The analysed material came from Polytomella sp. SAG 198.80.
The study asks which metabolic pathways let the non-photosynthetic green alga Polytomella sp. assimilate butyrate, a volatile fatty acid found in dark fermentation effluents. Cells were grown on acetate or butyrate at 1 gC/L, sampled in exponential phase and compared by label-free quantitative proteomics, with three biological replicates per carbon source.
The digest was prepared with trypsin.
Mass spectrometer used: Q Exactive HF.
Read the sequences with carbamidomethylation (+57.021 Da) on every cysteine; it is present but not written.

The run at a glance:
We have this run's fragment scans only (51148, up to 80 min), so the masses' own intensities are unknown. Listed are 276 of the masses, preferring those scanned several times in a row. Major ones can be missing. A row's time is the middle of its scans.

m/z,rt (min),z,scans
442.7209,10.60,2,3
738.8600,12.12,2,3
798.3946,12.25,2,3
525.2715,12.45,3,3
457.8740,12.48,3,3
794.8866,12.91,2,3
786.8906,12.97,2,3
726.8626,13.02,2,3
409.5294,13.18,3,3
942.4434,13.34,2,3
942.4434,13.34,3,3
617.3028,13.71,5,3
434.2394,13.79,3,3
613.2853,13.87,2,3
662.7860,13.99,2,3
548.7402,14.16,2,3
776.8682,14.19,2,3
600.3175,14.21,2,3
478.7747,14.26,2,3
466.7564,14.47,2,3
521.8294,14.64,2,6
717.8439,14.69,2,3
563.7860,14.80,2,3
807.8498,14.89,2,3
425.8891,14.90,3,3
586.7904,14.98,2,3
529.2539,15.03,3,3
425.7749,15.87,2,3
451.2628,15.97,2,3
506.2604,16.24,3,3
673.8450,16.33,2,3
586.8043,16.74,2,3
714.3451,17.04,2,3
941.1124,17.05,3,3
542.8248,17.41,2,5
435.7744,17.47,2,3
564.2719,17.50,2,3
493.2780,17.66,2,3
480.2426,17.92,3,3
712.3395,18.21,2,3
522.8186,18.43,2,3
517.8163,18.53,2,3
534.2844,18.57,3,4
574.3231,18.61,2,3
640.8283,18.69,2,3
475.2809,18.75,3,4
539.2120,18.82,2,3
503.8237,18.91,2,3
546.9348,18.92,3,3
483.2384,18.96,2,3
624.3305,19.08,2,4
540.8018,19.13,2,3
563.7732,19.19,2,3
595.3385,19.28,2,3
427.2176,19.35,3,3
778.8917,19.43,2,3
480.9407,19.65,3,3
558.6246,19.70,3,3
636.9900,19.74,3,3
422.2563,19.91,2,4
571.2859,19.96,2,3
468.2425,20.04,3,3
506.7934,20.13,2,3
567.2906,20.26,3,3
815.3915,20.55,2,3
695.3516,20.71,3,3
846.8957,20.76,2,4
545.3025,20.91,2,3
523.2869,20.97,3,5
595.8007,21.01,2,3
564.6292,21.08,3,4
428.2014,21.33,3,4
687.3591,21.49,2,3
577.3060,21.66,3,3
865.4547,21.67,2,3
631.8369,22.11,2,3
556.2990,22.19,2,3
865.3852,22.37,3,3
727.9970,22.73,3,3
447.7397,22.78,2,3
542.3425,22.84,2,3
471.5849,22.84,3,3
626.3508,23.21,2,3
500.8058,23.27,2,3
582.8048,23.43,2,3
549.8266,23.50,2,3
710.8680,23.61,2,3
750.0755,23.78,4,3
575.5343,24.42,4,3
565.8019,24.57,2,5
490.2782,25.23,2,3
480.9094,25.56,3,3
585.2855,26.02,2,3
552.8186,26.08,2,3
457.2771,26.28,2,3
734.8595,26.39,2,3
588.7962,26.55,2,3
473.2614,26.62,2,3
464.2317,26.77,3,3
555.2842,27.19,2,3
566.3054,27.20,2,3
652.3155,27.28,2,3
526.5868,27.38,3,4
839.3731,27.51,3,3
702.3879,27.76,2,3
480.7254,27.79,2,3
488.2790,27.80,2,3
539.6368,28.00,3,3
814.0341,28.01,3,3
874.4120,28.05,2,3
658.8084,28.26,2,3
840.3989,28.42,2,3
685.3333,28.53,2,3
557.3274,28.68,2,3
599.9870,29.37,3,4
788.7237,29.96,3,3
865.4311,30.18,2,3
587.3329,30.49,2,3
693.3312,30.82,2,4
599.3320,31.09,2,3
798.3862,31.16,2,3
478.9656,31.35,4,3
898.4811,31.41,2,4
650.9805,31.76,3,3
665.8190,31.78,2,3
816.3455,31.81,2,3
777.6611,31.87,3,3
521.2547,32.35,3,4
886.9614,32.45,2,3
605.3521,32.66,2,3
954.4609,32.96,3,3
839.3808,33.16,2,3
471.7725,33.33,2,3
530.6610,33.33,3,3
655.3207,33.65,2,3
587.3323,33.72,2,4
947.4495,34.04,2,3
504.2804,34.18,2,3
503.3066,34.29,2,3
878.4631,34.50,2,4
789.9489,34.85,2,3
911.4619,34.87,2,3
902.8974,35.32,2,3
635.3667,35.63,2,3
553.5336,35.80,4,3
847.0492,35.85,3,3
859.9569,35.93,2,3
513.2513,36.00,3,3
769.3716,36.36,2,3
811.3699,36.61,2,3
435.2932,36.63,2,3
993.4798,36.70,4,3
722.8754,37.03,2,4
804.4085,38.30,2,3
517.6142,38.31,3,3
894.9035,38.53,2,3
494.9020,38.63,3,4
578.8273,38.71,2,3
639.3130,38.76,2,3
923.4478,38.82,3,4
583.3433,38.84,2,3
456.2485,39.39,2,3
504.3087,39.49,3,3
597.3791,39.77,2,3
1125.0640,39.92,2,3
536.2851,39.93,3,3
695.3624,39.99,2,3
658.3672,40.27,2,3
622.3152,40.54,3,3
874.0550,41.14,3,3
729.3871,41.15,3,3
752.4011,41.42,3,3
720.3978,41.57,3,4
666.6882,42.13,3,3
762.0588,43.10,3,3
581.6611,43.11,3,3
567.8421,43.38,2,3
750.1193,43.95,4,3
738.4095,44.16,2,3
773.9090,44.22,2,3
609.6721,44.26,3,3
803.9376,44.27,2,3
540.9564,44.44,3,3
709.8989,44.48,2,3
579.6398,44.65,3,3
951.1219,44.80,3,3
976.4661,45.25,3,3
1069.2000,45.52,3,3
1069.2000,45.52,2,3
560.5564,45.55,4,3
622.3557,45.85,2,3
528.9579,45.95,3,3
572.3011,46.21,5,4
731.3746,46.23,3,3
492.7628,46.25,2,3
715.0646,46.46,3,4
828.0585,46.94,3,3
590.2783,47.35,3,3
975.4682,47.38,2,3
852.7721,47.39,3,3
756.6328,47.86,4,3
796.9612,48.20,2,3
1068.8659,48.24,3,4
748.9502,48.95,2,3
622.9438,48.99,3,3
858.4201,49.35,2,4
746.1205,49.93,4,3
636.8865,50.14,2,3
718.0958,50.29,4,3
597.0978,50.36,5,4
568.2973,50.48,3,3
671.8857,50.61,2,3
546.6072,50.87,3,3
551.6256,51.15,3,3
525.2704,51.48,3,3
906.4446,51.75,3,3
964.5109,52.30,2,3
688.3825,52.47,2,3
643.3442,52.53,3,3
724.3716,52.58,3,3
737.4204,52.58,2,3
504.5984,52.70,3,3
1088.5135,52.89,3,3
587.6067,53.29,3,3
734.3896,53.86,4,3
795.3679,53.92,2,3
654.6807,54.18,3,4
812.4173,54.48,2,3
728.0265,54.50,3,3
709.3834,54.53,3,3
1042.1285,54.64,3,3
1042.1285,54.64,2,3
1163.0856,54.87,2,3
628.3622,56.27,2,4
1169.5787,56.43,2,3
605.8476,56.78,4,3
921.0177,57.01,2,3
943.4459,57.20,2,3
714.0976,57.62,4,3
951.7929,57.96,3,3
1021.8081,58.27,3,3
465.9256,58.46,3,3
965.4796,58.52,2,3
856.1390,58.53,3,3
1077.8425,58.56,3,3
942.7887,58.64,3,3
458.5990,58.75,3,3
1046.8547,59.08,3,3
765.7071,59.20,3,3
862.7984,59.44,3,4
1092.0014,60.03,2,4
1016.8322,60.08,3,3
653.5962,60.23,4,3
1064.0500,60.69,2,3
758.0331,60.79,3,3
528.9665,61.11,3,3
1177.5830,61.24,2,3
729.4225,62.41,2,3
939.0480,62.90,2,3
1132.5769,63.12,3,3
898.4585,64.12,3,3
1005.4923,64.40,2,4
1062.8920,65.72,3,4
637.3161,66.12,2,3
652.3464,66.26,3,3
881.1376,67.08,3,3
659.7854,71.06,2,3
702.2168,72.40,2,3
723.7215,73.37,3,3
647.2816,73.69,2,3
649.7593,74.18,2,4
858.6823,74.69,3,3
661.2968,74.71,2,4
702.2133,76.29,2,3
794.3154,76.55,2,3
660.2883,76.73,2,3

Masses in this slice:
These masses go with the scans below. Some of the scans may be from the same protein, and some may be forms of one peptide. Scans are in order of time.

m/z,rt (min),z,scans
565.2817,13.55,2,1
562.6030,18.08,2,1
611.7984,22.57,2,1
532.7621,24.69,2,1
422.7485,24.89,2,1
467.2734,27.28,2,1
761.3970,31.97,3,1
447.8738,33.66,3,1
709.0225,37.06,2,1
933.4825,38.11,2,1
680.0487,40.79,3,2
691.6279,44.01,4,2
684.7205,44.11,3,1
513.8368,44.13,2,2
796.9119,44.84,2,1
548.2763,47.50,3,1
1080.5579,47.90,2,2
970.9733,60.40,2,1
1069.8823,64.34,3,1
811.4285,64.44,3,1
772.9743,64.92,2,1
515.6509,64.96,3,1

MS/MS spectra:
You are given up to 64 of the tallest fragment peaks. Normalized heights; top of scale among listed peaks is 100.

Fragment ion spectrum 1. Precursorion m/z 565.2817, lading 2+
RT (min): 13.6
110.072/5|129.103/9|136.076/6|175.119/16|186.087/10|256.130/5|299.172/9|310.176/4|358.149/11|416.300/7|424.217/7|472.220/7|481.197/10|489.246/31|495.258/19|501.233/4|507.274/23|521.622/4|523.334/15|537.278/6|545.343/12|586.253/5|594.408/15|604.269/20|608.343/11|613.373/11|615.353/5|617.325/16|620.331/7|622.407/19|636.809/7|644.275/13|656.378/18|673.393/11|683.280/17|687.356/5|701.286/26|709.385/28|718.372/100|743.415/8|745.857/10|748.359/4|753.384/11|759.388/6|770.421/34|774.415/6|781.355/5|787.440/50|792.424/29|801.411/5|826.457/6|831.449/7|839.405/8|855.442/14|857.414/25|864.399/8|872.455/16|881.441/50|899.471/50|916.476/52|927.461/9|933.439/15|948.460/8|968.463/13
Labelled peaks: 129.103 -> y1-H2O | 136.076 -> imm Y | 256.130 -> b3-H2O | 310.176 -> y2 | 424.217 -> y3 | 495.258 -> y4 | 608.343 -> y5 | 709.385 -> y6 | 792.424 -> y7-CH4SO | 839.405 -> y7-NH3
Proposed peptide: SSVM(+15.99)TIANYK (prob. 90%)

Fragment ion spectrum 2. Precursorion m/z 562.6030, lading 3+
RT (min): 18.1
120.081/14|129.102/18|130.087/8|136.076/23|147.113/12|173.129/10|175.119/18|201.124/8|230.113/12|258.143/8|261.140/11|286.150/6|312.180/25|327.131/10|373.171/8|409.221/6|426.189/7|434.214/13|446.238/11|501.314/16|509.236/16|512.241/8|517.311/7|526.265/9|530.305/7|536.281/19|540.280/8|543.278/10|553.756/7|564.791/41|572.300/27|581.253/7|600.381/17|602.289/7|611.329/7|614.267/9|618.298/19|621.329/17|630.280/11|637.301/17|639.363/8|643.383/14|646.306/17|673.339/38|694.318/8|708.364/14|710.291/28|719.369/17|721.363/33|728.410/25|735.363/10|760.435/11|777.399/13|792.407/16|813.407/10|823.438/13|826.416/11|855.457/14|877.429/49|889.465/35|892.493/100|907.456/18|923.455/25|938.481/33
Labelled peaks: 120.081 -> imm F | 129.102 -> y1-H2O | 130.087 -> y1-NH3 | 136.076 -> imm Y | 147.113 -> y1 | 434.214 -> b4 | 572.300 -> y5 | 581.253 -> b5 | 710.291 -> b6 | 719.369 -> y6 | 877.429 -> y8
Proposed peptide: RGGYM(+15.99)EVTGFPNDVK (prob. 99%)

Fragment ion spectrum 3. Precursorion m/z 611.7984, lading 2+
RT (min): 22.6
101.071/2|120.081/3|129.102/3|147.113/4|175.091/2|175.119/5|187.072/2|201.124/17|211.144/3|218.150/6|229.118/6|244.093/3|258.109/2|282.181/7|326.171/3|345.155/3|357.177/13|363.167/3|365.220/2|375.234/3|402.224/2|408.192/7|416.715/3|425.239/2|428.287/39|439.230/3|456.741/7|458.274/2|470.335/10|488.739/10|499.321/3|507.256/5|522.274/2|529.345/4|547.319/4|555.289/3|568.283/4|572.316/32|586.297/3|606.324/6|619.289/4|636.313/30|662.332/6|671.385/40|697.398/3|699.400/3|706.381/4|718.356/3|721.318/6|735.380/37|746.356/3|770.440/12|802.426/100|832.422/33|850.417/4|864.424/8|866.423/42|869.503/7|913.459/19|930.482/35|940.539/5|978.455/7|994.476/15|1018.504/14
Labelled peaks: 120.081 -> imm F | 129.102 -> y1-H2O | 147.113 -> y1 | 187.072 -> b2 | 244.093 -> b3 | 408.192 -> y3 | 416.715 -> y7++ | 507.256 -> y4 | 606.324 -> y5 | 735.380 -> y6 | 832.422 -> y7 | 1018.504 -> y9-H2O
Proposed peptide: ADGFPEVVCTK (prob. 90%)

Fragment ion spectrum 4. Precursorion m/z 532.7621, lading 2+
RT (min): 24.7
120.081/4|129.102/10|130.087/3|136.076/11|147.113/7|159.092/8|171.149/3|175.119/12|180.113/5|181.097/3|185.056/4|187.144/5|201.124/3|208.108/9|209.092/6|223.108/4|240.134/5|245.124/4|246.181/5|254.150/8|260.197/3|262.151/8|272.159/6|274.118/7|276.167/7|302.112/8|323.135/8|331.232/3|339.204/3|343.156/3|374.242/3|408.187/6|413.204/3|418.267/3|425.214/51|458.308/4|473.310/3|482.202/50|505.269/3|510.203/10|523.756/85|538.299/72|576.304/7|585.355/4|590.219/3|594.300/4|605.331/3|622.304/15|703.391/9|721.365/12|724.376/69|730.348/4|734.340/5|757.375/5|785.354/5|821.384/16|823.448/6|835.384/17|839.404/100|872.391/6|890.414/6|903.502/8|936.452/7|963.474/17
Labelled peaks: 136.076 -> imm Y | 159.092 -> imm W | 175.119 -> y1 | 208.108 -> b2-H2O | 209.092 -> b2-NH3 | 245.124 -> y2-NH3 | 262.151 -> y2 | 274.118 -> internal DW-CO | 302.112 -> internal DW | 323.135 -> b3-H2O | 408.187 -> y3-NH3 | 425.214 -> y3 | 510.203 -> b4-NH3 | 523.756 -> parent-H2O++ | 538.299 -> y4 | 622.304 -> b5-H2O | 724.376 -> y5 | 785.354 -> b6-H2O | 839.404 -> y6 | 872.391 -> b7-H2O | 936.452 -> y7
Proposed peptide: QPDWLYSR (prob. 99%)

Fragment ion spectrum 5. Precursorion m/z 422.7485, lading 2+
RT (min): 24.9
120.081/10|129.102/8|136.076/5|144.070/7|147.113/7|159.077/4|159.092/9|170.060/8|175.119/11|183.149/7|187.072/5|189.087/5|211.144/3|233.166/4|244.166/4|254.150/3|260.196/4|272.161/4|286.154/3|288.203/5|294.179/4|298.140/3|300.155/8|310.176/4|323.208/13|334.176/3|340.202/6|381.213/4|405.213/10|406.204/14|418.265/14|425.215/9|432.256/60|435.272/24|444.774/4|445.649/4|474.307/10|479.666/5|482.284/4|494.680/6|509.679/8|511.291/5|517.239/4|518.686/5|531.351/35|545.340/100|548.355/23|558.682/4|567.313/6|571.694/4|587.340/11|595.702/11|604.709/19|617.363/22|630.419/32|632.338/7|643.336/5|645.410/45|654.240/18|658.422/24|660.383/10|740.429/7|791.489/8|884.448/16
Labelled peaks: 159.077 -> a2 | 175.119 -> y1 | 187.072 -> b2 | 272.161 -> a3 | 288.203 -> y2 | 300.155 -> b3 | 432.256 -> y4 | 545.340 -> y5 | 658.422 -> y6
Proposed peptide: DAILGSLR (prob. 95%)

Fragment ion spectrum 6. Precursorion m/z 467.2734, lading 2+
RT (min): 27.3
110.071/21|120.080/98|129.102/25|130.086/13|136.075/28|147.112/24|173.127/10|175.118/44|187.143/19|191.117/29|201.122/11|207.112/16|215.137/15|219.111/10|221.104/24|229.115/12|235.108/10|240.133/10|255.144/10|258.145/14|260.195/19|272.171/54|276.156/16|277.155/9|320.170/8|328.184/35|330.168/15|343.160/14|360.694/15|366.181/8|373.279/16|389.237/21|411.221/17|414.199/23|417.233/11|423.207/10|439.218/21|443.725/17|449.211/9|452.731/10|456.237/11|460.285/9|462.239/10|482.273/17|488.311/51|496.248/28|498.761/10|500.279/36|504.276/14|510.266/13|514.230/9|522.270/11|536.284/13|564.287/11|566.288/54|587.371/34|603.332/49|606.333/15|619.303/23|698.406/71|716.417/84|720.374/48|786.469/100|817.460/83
Labelled peaks: 120.080 -> imm F | 129.102 -> y1-H2O | 130.086 -> y1-NH3 | 147.112 -> y1 | 191.117 -> a2 | 219.111 -> b2 | 260.195 -> y2 | 328.184 -> internal VDI | 343.160 -> internal QVD | 373.279 -> y3 | 414.199 -> internal AQVD | 488.311 -> y4 | 587.371 -> y5 | 698.406 -> y6-NH3 | 786.469 -> y7
Proposed peptide: FAQVDILK (prob. 99%)

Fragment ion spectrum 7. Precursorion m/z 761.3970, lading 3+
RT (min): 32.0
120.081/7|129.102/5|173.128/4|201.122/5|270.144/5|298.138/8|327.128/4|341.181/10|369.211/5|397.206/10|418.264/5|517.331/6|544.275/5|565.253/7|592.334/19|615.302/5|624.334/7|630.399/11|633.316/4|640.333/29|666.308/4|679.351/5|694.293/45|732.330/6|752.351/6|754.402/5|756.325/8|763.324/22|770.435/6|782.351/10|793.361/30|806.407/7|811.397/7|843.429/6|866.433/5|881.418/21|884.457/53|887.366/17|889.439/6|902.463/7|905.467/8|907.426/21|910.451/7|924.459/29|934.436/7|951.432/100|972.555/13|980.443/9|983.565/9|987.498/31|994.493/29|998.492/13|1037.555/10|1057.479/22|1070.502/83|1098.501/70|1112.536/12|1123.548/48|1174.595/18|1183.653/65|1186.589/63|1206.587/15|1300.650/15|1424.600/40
Labelled peaks: 120.081 -> imm F | 129.102 -> y1-H2O | 327.128 -> internal PND | 565.253 -> b5 | 592.334 -> y10++ | 694.293 -> b6 | 793.361 -> b7 | 924.459 -> y16++ | 951.432 -> b9 | 972.555 -> y8 | 1070.502 -> a10 | 1098.501 -> b10 | 1183.653 -> y10 | 1424.600 -> b13
Proposed peptide: RGGYMEVTGFPNDVKEQIIK via the M+1 peak (prob. 90%)

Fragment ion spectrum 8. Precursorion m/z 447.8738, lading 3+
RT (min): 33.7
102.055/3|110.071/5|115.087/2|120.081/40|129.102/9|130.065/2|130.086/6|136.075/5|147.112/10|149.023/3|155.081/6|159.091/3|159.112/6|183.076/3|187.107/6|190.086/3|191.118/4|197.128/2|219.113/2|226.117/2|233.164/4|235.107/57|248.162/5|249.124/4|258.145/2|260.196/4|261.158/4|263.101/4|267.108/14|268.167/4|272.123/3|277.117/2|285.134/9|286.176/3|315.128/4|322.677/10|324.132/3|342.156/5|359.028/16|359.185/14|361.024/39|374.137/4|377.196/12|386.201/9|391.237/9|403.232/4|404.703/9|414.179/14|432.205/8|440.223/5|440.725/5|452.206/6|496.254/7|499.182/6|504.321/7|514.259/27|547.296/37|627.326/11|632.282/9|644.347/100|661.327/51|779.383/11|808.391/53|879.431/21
Labelled peaks: 102.055 -> imm E | 110.071 -> imm H | 120.081 -> imm F | 129.102 -> y1-H2O | 130.086 -> y1-NH3 | 147.112 -> y1 | 191.118 -> internal AF-CO | 219.113 -> internal AF | 235.107 -> a2 | 248.162 -> y2 | 249.124 -> y4-NH3++ | 263.101 -> b2 | 267.108 -> internal HE | 272.123 -> internal EAA | 277.117 -> internal FE | 285.134 -> internal FH | 359.185 -> y3-H2O | 374.137 -> b3-H2O | 377.196 -> y3 | 404.703 -> y6++ | 440.223 -> y7++ | 440.725 -> y7++ M+1 | 496.254 -> y4-H2O | 514.259 -> y4 | 661.327 -> y5 | 808.391 -> y6 | 879.431 -> y7
Proposed peptide: DFEAAFFHETK (prob. 99%)

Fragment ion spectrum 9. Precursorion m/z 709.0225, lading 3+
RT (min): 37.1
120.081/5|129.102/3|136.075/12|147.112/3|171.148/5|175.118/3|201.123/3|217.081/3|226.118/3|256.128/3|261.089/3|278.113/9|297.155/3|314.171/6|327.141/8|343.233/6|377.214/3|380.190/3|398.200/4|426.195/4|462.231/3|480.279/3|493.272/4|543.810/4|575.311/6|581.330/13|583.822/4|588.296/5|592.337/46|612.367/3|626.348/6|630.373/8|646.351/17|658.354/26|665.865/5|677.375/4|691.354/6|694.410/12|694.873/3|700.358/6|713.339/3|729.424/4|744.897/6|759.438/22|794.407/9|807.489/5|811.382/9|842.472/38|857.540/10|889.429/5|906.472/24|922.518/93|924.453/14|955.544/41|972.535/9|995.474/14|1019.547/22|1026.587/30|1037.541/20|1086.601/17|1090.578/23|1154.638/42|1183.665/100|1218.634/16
Labelled peaks: 120.081 -> imm F | 129.102 -> y1-H2O | 136.075 -> imm Y | 147.112 -> y1 | 278.113 -> b3 | 426.195 -> internal PNDV | 543.810 -> y9++ | 583.822 -> y10-NH3++ | 592.337 -> y10++ | 612.367 -> y5-H2O | 630.373 -> y5 | 665.865 -> y11++ | 744.897 -> y13++ | 857.540 -> y7 | 955.544 -> y8-NH3 | 1086.601 -> y9 | 1183.665 -> y10
Proposed peptide: GGYMEVTGFPNDVKEQIIK (prob. 90%)
Apparently also in the isolation window: TPGAALM(+15.99)LAELASR, 2+, precursor 708.88. Ions: 175.118 -> y1 | 256.128 -> b3 | 398.200 -> b5 | 575.311 -> y5 | 646.351 -> y6 | 759.438 -> y7 | 906.472 -> y8 | 1019.547 -> y9

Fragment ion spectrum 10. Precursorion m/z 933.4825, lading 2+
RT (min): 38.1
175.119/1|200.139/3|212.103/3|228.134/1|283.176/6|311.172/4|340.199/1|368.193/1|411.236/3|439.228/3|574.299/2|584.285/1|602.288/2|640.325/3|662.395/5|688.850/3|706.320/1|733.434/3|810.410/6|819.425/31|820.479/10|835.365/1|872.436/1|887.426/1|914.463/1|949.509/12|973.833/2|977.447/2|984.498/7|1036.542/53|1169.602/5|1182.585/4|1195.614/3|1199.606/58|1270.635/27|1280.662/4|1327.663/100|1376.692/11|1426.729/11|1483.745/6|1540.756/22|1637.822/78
Labelled peaks: 175.119 -> y1 | 200.139 -> a2 | 212.103 -> internal PGG | 228.134 -> b2 | 311.172 -> internal PGGV | 368.193 -> internal PGGVG | 411.236 -> a5 | 439.228 -> b5 | 662.395 -> y6 | 733.434 -> y7 | 810.410 -> y17-H2O++ | 819.425 -> y17++ | 949.509 -> y9 | 1036.542 -> y10 | 1182.585 -> y11-NH3 | 1199.606 -> y11 | 1270.635 -> y12 | 1327.663 -> y13 | 1426.729 -> y14 | 1483.745 -> y15 | 1540.756 -> y16 | 1637.822 -> y17
Proposed peptide: NIPGGVGAYSESAGAFIVR via the M+1 peak (prob. 99%)

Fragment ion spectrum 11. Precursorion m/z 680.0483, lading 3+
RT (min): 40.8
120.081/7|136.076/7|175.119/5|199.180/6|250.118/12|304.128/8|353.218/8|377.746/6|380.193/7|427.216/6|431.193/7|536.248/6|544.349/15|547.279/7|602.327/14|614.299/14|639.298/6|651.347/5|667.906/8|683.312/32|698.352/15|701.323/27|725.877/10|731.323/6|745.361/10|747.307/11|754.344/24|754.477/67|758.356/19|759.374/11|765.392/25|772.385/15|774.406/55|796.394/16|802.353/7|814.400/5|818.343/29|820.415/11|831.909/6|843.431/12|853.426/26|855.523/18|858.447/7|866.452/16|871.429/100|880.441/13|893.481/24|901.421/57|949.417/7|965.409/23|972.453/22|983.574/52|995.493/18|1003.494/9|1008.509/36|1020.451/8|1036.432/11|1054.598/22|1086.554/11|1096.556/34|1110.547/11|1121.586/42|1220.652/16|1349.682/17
Labelled peaks: 136.076 -> imm Y | 353.218 -> internal PIAA | 377.746 -> y8++ | 380.193 -> b3 | 427.216 -> b8-H2O++ | 544.349 -> y6 | 614.299 -> b5 | 683.312 -> b6-H2O | 701.323 -> b6 | 754.477 -> y8 | 774.406 -> b16-H2O++ | 796.394 -> b7-H2O | 814.400 -> b7 | 843.431 -> a8 | 853.426 -> b8-H2O | 855.523 -> y9 | 871.429 -> b8 | 983.574 -> y11
Proposed peptide: IHEYASIGLAGATPIAALAAK (prob. 90%)

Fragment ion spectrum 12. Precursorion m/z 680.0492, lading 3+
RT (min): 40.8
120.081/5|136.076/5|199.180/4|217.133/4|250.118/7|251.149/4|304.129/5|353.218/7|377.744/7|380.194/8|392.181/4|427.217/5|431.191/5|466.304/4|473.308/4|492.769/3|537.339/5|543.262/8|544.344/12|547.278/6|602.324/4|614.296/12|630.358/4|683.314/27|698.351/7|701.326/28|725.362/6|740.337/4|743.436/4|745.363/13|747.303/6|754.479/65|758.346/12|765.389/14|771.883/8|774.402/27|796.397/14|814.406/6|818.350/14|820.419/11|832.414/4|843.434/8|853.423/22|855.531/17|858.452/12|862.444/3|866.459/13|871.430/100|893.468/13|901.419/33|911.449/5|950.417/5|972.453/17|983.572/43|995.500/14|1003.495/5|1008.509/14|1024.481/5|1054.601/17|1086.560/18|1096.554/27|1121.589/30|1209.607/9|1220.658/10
The same precursor as scan 11 and at about the same time. The peaks in common include scan 11's b6, b7, b8, y6, y8, y8++, y9 and y11.
Labelled peaks: 136.076 -> imm Y | 251.149 -> b2 | 353.218 -> internal PIAA | 377.744 -> y8++ | 380.194 -> b3 | 427.217 -> b8-H2O++ | 466.304 -> internal PIAAL | 473.308 -> y5 | 492.769 -> b9++ | 537.339 -> internal PIAALA | 543.262 -> b4 | 544.344 -> y6 | 614.296 -> b5 | 683.314 -> b6-H2O | 701.326 -> b6 | 754.479 -> y8 | 774.402 -> b16-H2O++ | 796.397 -> b7-H2O | 814.406 -> b7 | 843.434 -> a8 | 853.423 -> b8-H2O | 855.531 -> y9 | 871.430 -> b8 | 983.572 -> y11
Proposed peptide: IHEYASIGLAGATPIAALAAK (prob. 99%)

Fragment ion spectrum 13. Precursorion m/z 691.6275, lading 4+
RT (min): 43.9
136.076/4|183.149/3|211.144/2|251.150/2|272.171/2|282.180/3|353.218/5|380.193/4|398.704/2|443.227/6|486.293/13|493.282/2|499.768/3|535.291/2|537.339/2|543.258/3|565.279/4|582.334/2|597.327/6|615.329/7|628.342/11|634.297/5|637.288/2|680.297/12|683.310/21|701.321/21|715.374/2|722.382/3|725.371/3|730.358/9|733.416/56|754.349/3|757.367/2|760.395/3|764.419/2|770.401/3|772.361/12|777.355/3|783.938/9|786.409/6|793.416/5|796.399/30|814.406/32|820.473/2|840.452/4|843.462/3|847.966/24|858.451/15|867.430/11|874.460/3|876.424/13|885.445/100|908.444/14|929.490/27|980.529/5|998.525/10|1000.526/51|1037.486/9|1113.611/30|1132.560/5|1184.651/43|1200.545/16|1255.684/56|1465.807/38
Labelled peaks: no assignments
Proposed peptide: no confident match

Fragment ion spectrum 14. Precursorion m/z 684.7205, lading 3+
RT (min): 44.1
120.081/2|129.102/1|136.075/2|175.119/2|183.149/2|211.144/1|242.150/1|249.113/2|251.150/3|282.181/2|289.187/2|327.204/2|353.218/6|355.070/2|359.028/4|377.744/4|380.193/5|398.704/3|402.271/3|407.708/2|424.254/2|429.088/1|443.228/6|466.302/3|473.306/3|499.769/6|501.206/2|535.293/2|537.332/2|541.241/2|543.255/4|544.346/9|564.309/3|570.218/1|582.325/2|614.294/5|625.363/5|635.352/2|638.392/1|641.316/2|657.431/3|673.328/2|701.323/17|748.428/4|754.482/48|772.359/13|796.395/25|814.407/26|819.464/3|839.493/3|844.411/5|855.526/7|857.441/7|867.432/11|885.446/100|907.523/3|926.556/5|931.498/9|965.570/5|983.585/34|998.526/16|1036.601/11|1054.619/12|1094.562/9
Labelled peaks: no assignments
Proposed peptide: unknown

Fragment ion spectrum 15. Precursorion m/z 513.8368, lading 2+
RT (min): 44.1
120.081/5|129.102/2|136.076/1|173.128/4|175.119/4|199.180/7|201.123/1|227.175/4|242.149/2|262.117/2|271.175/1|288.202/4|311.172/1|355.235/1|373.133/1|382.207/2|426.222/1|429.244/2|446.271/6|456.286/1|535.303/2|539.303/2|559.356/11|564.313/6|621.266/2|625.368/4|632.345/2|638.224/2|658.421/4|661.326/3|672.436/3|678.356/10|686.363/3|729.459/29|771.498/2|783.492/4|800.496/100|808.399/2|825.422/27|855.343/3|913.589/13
Labelled peaks: 175.119 -> y1 | 199.180 -> a2 | 227.175 -> b2 | 242.149 -> internal LAG | 271.175 -> y2-NH3 | 288.202 -> y2 | 355.235 -> b4 | 429.244 -> y4-NH3 | 446.271 -> y4 | 559.356 -> y5 | 672.436 -> y6 | 729.459 -> y7 | 800.496 -> y8 | 913.589 -> y9
Proposed peptide: LLAGLLTGIR (prob. 99%)

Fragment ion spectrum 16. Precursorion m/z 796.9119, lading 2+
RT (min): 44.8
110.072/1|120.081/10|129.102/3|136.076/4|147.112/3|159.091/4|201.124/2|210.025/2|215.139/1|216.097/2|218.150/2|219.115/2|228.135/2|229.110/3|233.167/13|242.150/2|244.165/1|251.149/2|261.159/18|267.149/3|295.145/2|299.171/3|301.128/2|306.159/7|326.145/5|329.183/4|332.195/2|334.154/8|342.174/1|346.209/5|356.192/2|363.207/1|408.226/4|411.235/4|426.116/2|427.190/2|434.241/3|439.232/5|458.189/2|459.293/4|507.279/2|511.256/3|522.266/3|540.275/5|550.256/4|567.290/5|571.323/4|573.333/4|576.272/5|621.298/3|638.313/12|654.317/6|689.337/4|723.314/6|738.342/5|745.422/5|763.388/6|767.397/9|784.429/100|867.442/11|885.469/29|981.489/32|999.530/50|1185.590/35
Labelled peaks: 120.081 -> imm F | 129.102 -> y1-H2O | 147.112 -> y1 | 159.091 -> imm W | 201.124 -> y2-NH3 | 216.097 -> internal NT | 218.150 -> y2 | 228.135 -> internal NI | 233.167 -> a2 | 242.150 -> internal IQ | 261.159 -> b2 | 267.149 -> internal FF-CO | 295.145 -> internal FF | 301.128 -> internal WN | 306.159 -> internal FW-CO | 326.145 -> internal PNN | 329.183 -> y3-NH3 | 334.154 -> internal FW | 342.174 -> internal NNI | 346.209 -> y3 | 356.192 -> internal NIQ | 408.226 -> b3 | 427.190 -> internal NTPN | 434.241 -> y8-H2O++ | 439.232 -> internal PNNI | 459.293 -> y4 | 567.290 -> internal PNNIQ | 573.333 -> y5 | 767.397 -> y7-NH3 | 784.429 -> y7 | 885.469 -> y8 | 999.530 -> y9 | 1185.590 -> y10
Proposed peptide: LFFWNTPNNIQAK (prob. 99%)

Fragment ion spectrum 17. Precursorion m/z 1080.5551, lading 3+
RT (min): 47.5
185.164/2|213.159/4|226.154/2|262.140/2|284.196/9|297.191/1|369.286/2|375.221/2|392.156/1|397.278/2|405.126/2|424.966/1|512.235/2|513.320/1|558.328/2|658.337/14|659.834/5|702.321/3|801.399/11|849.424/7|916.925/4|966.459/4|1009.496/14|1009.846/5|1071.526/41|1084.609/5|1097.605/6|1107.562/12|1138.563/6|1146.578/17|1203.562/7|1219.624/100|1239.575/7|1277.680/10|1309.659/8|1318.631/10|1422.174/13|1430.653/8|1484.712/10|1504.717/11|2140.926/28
Labelled peaks: no assignments
Proposed peptide: none found
Seems to contain ions of: VIAISSDDPKAPLVNDVADVEREFPGELDK, 3+, precursor 1080.22. Ions: 213.159 -> b2 | 262.140 -> y2 | 284.196 -> b3 | 375.221 -> y3 | 397.278 -> b4 | 658.337 -> y6 | 801.399 -> b8

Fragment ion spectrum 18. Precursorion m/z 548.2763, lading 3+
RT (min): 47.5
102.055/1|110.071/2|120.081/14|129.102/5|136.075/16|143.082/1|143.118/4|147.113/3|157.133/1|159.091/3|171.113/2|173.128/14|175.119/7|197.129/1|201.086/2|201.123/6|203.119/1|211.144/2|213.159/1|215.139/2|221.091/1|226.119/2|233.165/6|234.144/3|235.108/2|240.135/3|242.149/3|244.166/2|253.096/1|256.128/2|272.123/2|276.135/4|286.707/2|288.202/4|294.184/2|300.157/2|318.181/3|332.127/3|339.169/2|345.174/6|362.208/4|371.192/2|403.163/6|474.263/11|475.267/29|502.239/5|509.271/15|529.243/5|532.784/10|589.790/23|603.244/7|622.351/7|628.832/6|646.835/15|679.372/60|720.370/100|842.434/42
Labelled peaks: 102.055 -> imm E | 120.081 -> imm F | 129.102 -> y1-H2O | 136.075 -> imm Y | 143.118 -> a2 | 147.113 -> y1 | 171.113 -> b2 | 234.144 -> y2 | 242.149 -> b3 | 272.123 -> internal AAE | 300.157 -> internal AEV | 318.181 -> internal GLF | 332.127 -> internal AEM | 345.174 -> y3-NH3 | 362.208 -> y3 | 371.192 -> b4 | 403.163 -> internal AAEM | 502.239 -> b5 | 509.271 -> y4 | 622.351 -> y5 | 679.372 -> y6 | 842.434 -> y7
Proposed peptide: VAAEMAEVYGLFQSK (prob. 99%)

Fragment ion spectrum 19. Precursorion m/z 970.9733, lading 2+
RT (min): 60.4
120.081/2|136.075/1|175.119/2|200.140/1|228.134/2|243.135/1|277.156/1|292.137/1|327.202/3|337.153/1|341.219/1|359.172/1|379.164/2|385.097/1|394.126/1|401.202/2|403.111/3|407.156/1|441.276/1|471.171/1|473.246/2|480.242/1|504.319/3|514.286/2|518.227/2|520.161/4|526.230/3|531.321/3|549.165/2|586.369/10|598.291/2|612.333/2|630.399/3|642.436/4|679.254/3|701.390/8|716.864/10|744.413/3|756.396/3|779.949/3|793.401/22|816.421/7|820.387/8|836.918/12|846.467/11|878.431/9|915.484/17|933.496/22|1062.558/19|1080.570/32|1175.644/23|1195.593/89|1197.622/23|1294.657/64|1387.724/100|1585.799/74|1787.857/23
Labelled peaks: 120.081 -> imm F | 175.119 -> y1 | 341.219 -> internal INI | 379.164 -> a4 | 407.156 -> b4 | 586.369 -> y5 | 701.390 -> y6 | 816.421 -> y7 | 915.484 -> y8 | 1062.558 -> y9 | 1175.644 -> y10 | 1387.724 -> y12
Proposed peptide: FSDGFPDLFVDDAINIR (prob. 99%)

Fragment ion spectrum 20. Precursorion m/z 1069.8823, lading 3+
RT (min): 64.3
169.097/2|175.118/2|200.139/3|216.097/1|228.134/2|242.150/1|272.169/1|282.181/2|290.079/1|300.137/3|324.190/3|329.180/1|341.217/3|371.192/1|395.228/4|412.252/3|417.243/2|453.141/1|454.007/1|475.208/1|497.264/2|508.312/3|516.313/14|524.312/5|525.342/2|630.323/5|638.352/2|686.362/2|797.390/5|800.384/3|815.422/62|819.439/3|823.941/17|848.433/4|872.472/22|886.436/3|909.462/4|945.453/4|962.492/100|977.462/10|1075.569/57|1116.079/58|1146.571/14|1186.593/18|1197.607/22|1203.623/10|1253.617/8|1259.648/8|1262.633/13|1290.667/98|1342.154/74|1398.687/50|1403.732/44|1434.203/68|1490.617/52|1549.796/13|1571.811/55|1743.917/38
Labelled peaks: 169.097 -> internal PA | 175.118 -> y1 | 200.139 -> a2 | 216.097 -> internal SQ | 228.134 -> b2 | 242.150 -> internal QI | 282.181 -> internal PAL | 290.079 -> internal CE | 324.190 -> b3-NH3 | 329.180 -> internal ISQ | 341.217 -> b3 | 395.228 -> b4-NH3 | 412.252 -> b4 | 417.243 -> y3 | 453.141 -> internal CEY | 508.312 -> b5-NH3 | 516.313 -> y4 | 525.342 -> b5 | 797.390 -> b7-NH3 | 815.422 -> y7 | 945.453 -> y8-NH3 | 962.492 -> y8 | 977.462 -> b8 | 1075.569 -> y9 | 1116.079 -> y20++ | 1186.593 -> y10-NH3 | 1197.607 -> y21++ | 1203.623 -> y10 | 1253.617 -> y22-NH3++ | 1290.667 -> y11 | 1342.154 -> y23++ | 1398.687 -> y24++ | 1403.732 -> y12 | 1434.203 -> y25++ | 1571.811 -> y14
Proposed peptide: QVLALCEYPALLENPAISQIFPSDVIER with a sodium ion in place of a proton (+21.982 Da); the site is not settled (prob. 90%)

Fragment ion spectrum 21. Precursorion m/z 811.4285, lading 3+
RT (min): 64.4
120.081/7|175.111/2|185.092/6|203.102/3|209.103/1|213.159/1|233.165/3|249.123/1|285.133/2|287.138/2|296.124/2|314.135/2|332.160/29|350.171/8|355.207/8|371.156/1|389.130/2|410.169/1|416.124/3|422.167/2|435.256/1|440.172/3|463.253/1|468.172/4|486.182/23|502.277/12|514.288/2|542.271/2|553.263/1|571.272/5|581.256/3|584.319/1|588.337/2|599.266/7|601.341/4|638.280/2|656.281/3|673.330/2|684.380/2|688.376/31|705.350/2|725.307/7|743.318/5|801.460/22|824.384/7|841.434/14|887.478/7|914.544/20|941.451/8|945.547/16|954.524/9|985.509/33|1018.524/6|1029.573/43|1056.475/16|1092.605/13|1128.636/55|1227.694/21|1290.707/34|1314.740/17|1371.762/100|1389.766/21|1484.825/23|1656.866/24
Labelled peaks: 120.081 -> imm F | 175.111 -> a2 | 185.092 -> b2-H2O | 203.102 -> b2 | 209.103 -> internal HA | 249.123 -> internal TF | 285.133 -> internal FH | 296.124 -> internal PSE-H2O | 314.135 -> internal PSE | 332.160 -> b3-H2O | 350.171 -> b3 | 355.207 -> y3 | 371.156 -> internal PSEG | 389.130 -> internal SEGD | 435.256 -> a4 | 463.253 -> b4 | 486.182 -> internal PSEGD | 502.277 -> y4 | 584.319 -> y5-NH3 | 599.266 -> internal PSEGDI | 601.341 -> y5 | 688.376 -> y6 | 801.460 -> y7 | 914.544 -> y8 | 985.509 -> y19++ | 1029.573 -> y9 | 1128.636 -> y10 | 1227.694 -> y11 | 1314.740 -> y12 | 1371.762 -> y13 | 1484.825 -> y14
Proposed peptide: TTFLPSEGDIGSVVDLLSVFHAK (prob. 99%)

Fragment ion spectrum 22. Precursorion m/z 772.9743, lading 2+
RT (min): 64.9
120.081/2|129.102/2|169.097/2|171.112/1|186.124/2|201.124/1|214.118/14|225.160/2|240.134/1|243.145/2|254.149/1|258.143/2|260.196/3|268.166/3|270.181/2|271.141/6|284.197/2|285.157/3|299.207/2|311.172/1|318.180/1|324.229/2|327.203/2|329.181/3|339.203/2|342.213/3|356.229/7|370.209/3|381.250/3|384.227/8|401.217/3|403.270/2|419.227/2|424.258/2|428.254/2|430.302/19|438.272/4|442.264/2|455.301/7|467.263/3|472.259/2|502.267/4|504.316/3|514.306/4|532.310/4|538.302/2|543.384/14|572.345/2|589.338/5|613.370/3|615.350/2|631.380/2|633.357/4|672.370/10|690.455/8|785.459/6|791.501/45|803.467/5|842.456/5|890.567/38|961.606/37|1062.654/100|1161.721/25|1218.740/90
Labelled peaks: 120.081 -> imm F | 129.102 -> y1-H2O | 171.112 -> internal LG | 186.124 -> a3 | 201.124 -> internal VT | 214.118 -> b3 | 240.134 -> internal GVT-H2O | 258.143 -> internal GVT | 260.196 -> y2 | 270.181 -> internal GVL | 284.197 -> internal LGL | 299.207 -> a4 | 318.180 -> internal FLG | 327.203 -> b4 | 329.181 -> internal GVTA | 356.229 -> a5 | 384.227 -> b5 | 419.227 -> internal AVTF | 430.302 -> y4 | 543.384 -> y5 | 690.455 -> y6 | 791.501 -> y7 | 890.567 -> y8 | 961.606 -> y9 | 1062.654 -> y10 | 1161.721 -> y11 | 1218.740 -> y12
Proposed peptide: GGVLGVTAVTFLGLLK (prob. 99%)

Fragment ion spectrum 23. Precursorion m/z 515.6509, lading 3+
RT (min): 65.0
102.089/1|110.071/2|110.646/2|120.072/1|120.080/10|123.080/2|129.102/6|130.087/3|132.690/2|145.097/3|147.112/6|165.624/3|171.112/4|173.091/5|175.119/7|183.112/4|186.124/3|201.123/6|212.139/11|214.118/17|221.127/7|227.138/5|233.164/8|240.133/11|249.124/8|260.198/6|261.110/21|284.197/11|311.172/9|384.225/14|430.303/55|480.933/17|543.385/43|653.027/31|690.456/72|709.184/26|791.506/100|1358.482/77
The same neutral mass as scan 22, in a different charge state and at about the same time. The peaks in common include scan 22's b3, b5, y2, y4, y5, y6 and y7.
Labelled peaks: 120.080 -> imm F | 129.102 -> y1-H2O | 130.087 -> y1-NH3 | 145.097 -> internal TA-CO | 147.112 -> y1 | 171.112 -> internal LG | 173.091 -> internal TA | 183.112 -> internal VT-H2O | 186.124 -> a3 | 201.123 -> internal VT | 214.118 -> b3 | 221.127 -> internal TF-CO | 249.124 -> internal TF | 260.198 -> y2 | 284.197 -> internal LGL | 384.225 -> b5 | 430.303 -> y4 | 543.385 -> y5 | 690.456 -> y6 | 791.506 -> y7
Proposed peptide: GGVLGVTAVTFLGLLK (prob. 99%)

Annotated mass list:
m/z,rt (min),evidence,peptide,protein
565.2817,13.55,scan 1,SSVM(+15.99)TIANYK,Uncharacterized protein (A0A7S0YEP6)
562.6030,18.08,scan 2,RGGYM(+15.99)EVTGFPNDVK,alanine transaminase (A0A7S0UTI2)
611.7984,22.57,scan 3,ADGFPEVVCTK,ribose-phosphate diphosphokinase (A0A7S0YMS6)
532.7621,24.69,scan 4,QPDWLYSR,alanine transaminase (A0A7S0UTI2)
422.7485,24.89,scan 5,DAILGSLR,alanine transaminase (A0A7S0UTI2)
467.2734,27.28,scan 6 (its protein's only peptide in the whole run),FAQVDILK,EF-hand domain-containing protein (A0A7S0V8M1) (rests on one peptide)
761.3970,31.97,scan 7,RGGYMEVTGFPNDVKEQIIK via the M+1 peak,alanine transaminase (A0A7S0UTI2)
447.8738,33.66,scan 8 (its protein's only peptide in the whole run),DFEAAFFHETK,J domain-containing protein (A0A7S0V4F8) (rests on one peptide)
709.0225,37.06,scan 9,GGYMEVTGFPNDVKEQIIK,alanine transaminase (A0A7S0UTI2)
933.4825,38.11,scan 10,NIPGGVGAYSESAGAFIVR via the M+1 peak,alanine transaminase (A0A7S0UTI2)
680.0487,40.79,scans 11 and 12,IHEYASIGLAGATPIAALAAK,Succinate dehydrogenase [ubiquinone] cytochrome b small subunit (A0A7S0UJ94)
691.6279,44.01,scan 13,unassigned,-
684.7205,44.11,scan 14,unassigned,-
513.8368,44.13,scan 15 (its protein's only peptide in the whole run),LLAGLLTGIR,CCAAT-binding factor domain-containing protein (A0A7S0UXK9) (rests on one peptide)
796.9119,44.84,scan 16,LFFWNTPNNIQAK,Uncharacterized protein (A0A7S0YEP6)
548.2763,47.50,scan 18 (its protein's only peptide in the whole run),VAAEMAEVYGLFQSK,Peptidase M1 leukotriene A4 hydrolase/aminopeptidase C-terminal domain-containing protein (A0A7S0VL87) (rests on one peptide)
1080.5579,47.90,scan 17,unassigned,-
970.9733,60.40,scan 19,FSDGFPDLFVDDAINIR,ribose-phosphate diphosphokinase (A0A7S0YMS6)
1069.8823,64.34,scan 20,QVLALCEYPALLENPAISQIFPSDVIER with a sodium ion in place of a proton (+21.982 Da); the site is not settled,alanine transaminase (A0A7S0UTI2)
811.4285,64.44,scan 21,TTFLPSEGDIGSVVDLLSVFHAK,alanine transaminase (A0A7S0UTI2)
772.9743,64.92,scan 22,GGVLGVTAVTFLGLLK,Succinate dehydrogenase [ubiquinone] cytochrome b small subunit (A0A7S0UJ94)
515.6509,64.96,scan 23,GGVLGVTAVTFLGLLK,Succinate dehydrogenase [ubiquinone] cytochrome b small subunit (A0A7S0UJ94)

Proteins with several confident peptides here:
- Scans 1 and 16: 2 peptides of Uncharacterized protein (PPAR00522_LOCUS8672, A0A7S0YEP6, Polytomella parva). These scans cover residues 13-25 and 56-65 of its 113 residues.
- Scans 2, 4, 5, 7, 9, 10, 20 and 21: 8 peptides of alanine transaminase (PPAR00522_LOCUS7866, A0A7S0UTI2, Polytomella parva). These scans cover residues 145-172, 179-197, 383-402, 440-447, 494-501 and 528-550 of its 558 residues.
- Scans 3 and 19: 2 peptides of ribose-phosphate diphosphokinase (PPAR00522_LOCUS17042, A0A7S0YMS6, Polytomella parva). These scans cover residues 72-88 and 227-237 of its 354 residues.
- Scans 11, 12, 22 and 23: 2 peptides of Succinate dehydrogenase [ubiquinone] cytochrome b small subunit (PPAR00522_LOCUS734, A0A7S0UJ94, Polytomella parva). These scans cover residues 21-41 and 83-98 of its 120 residues.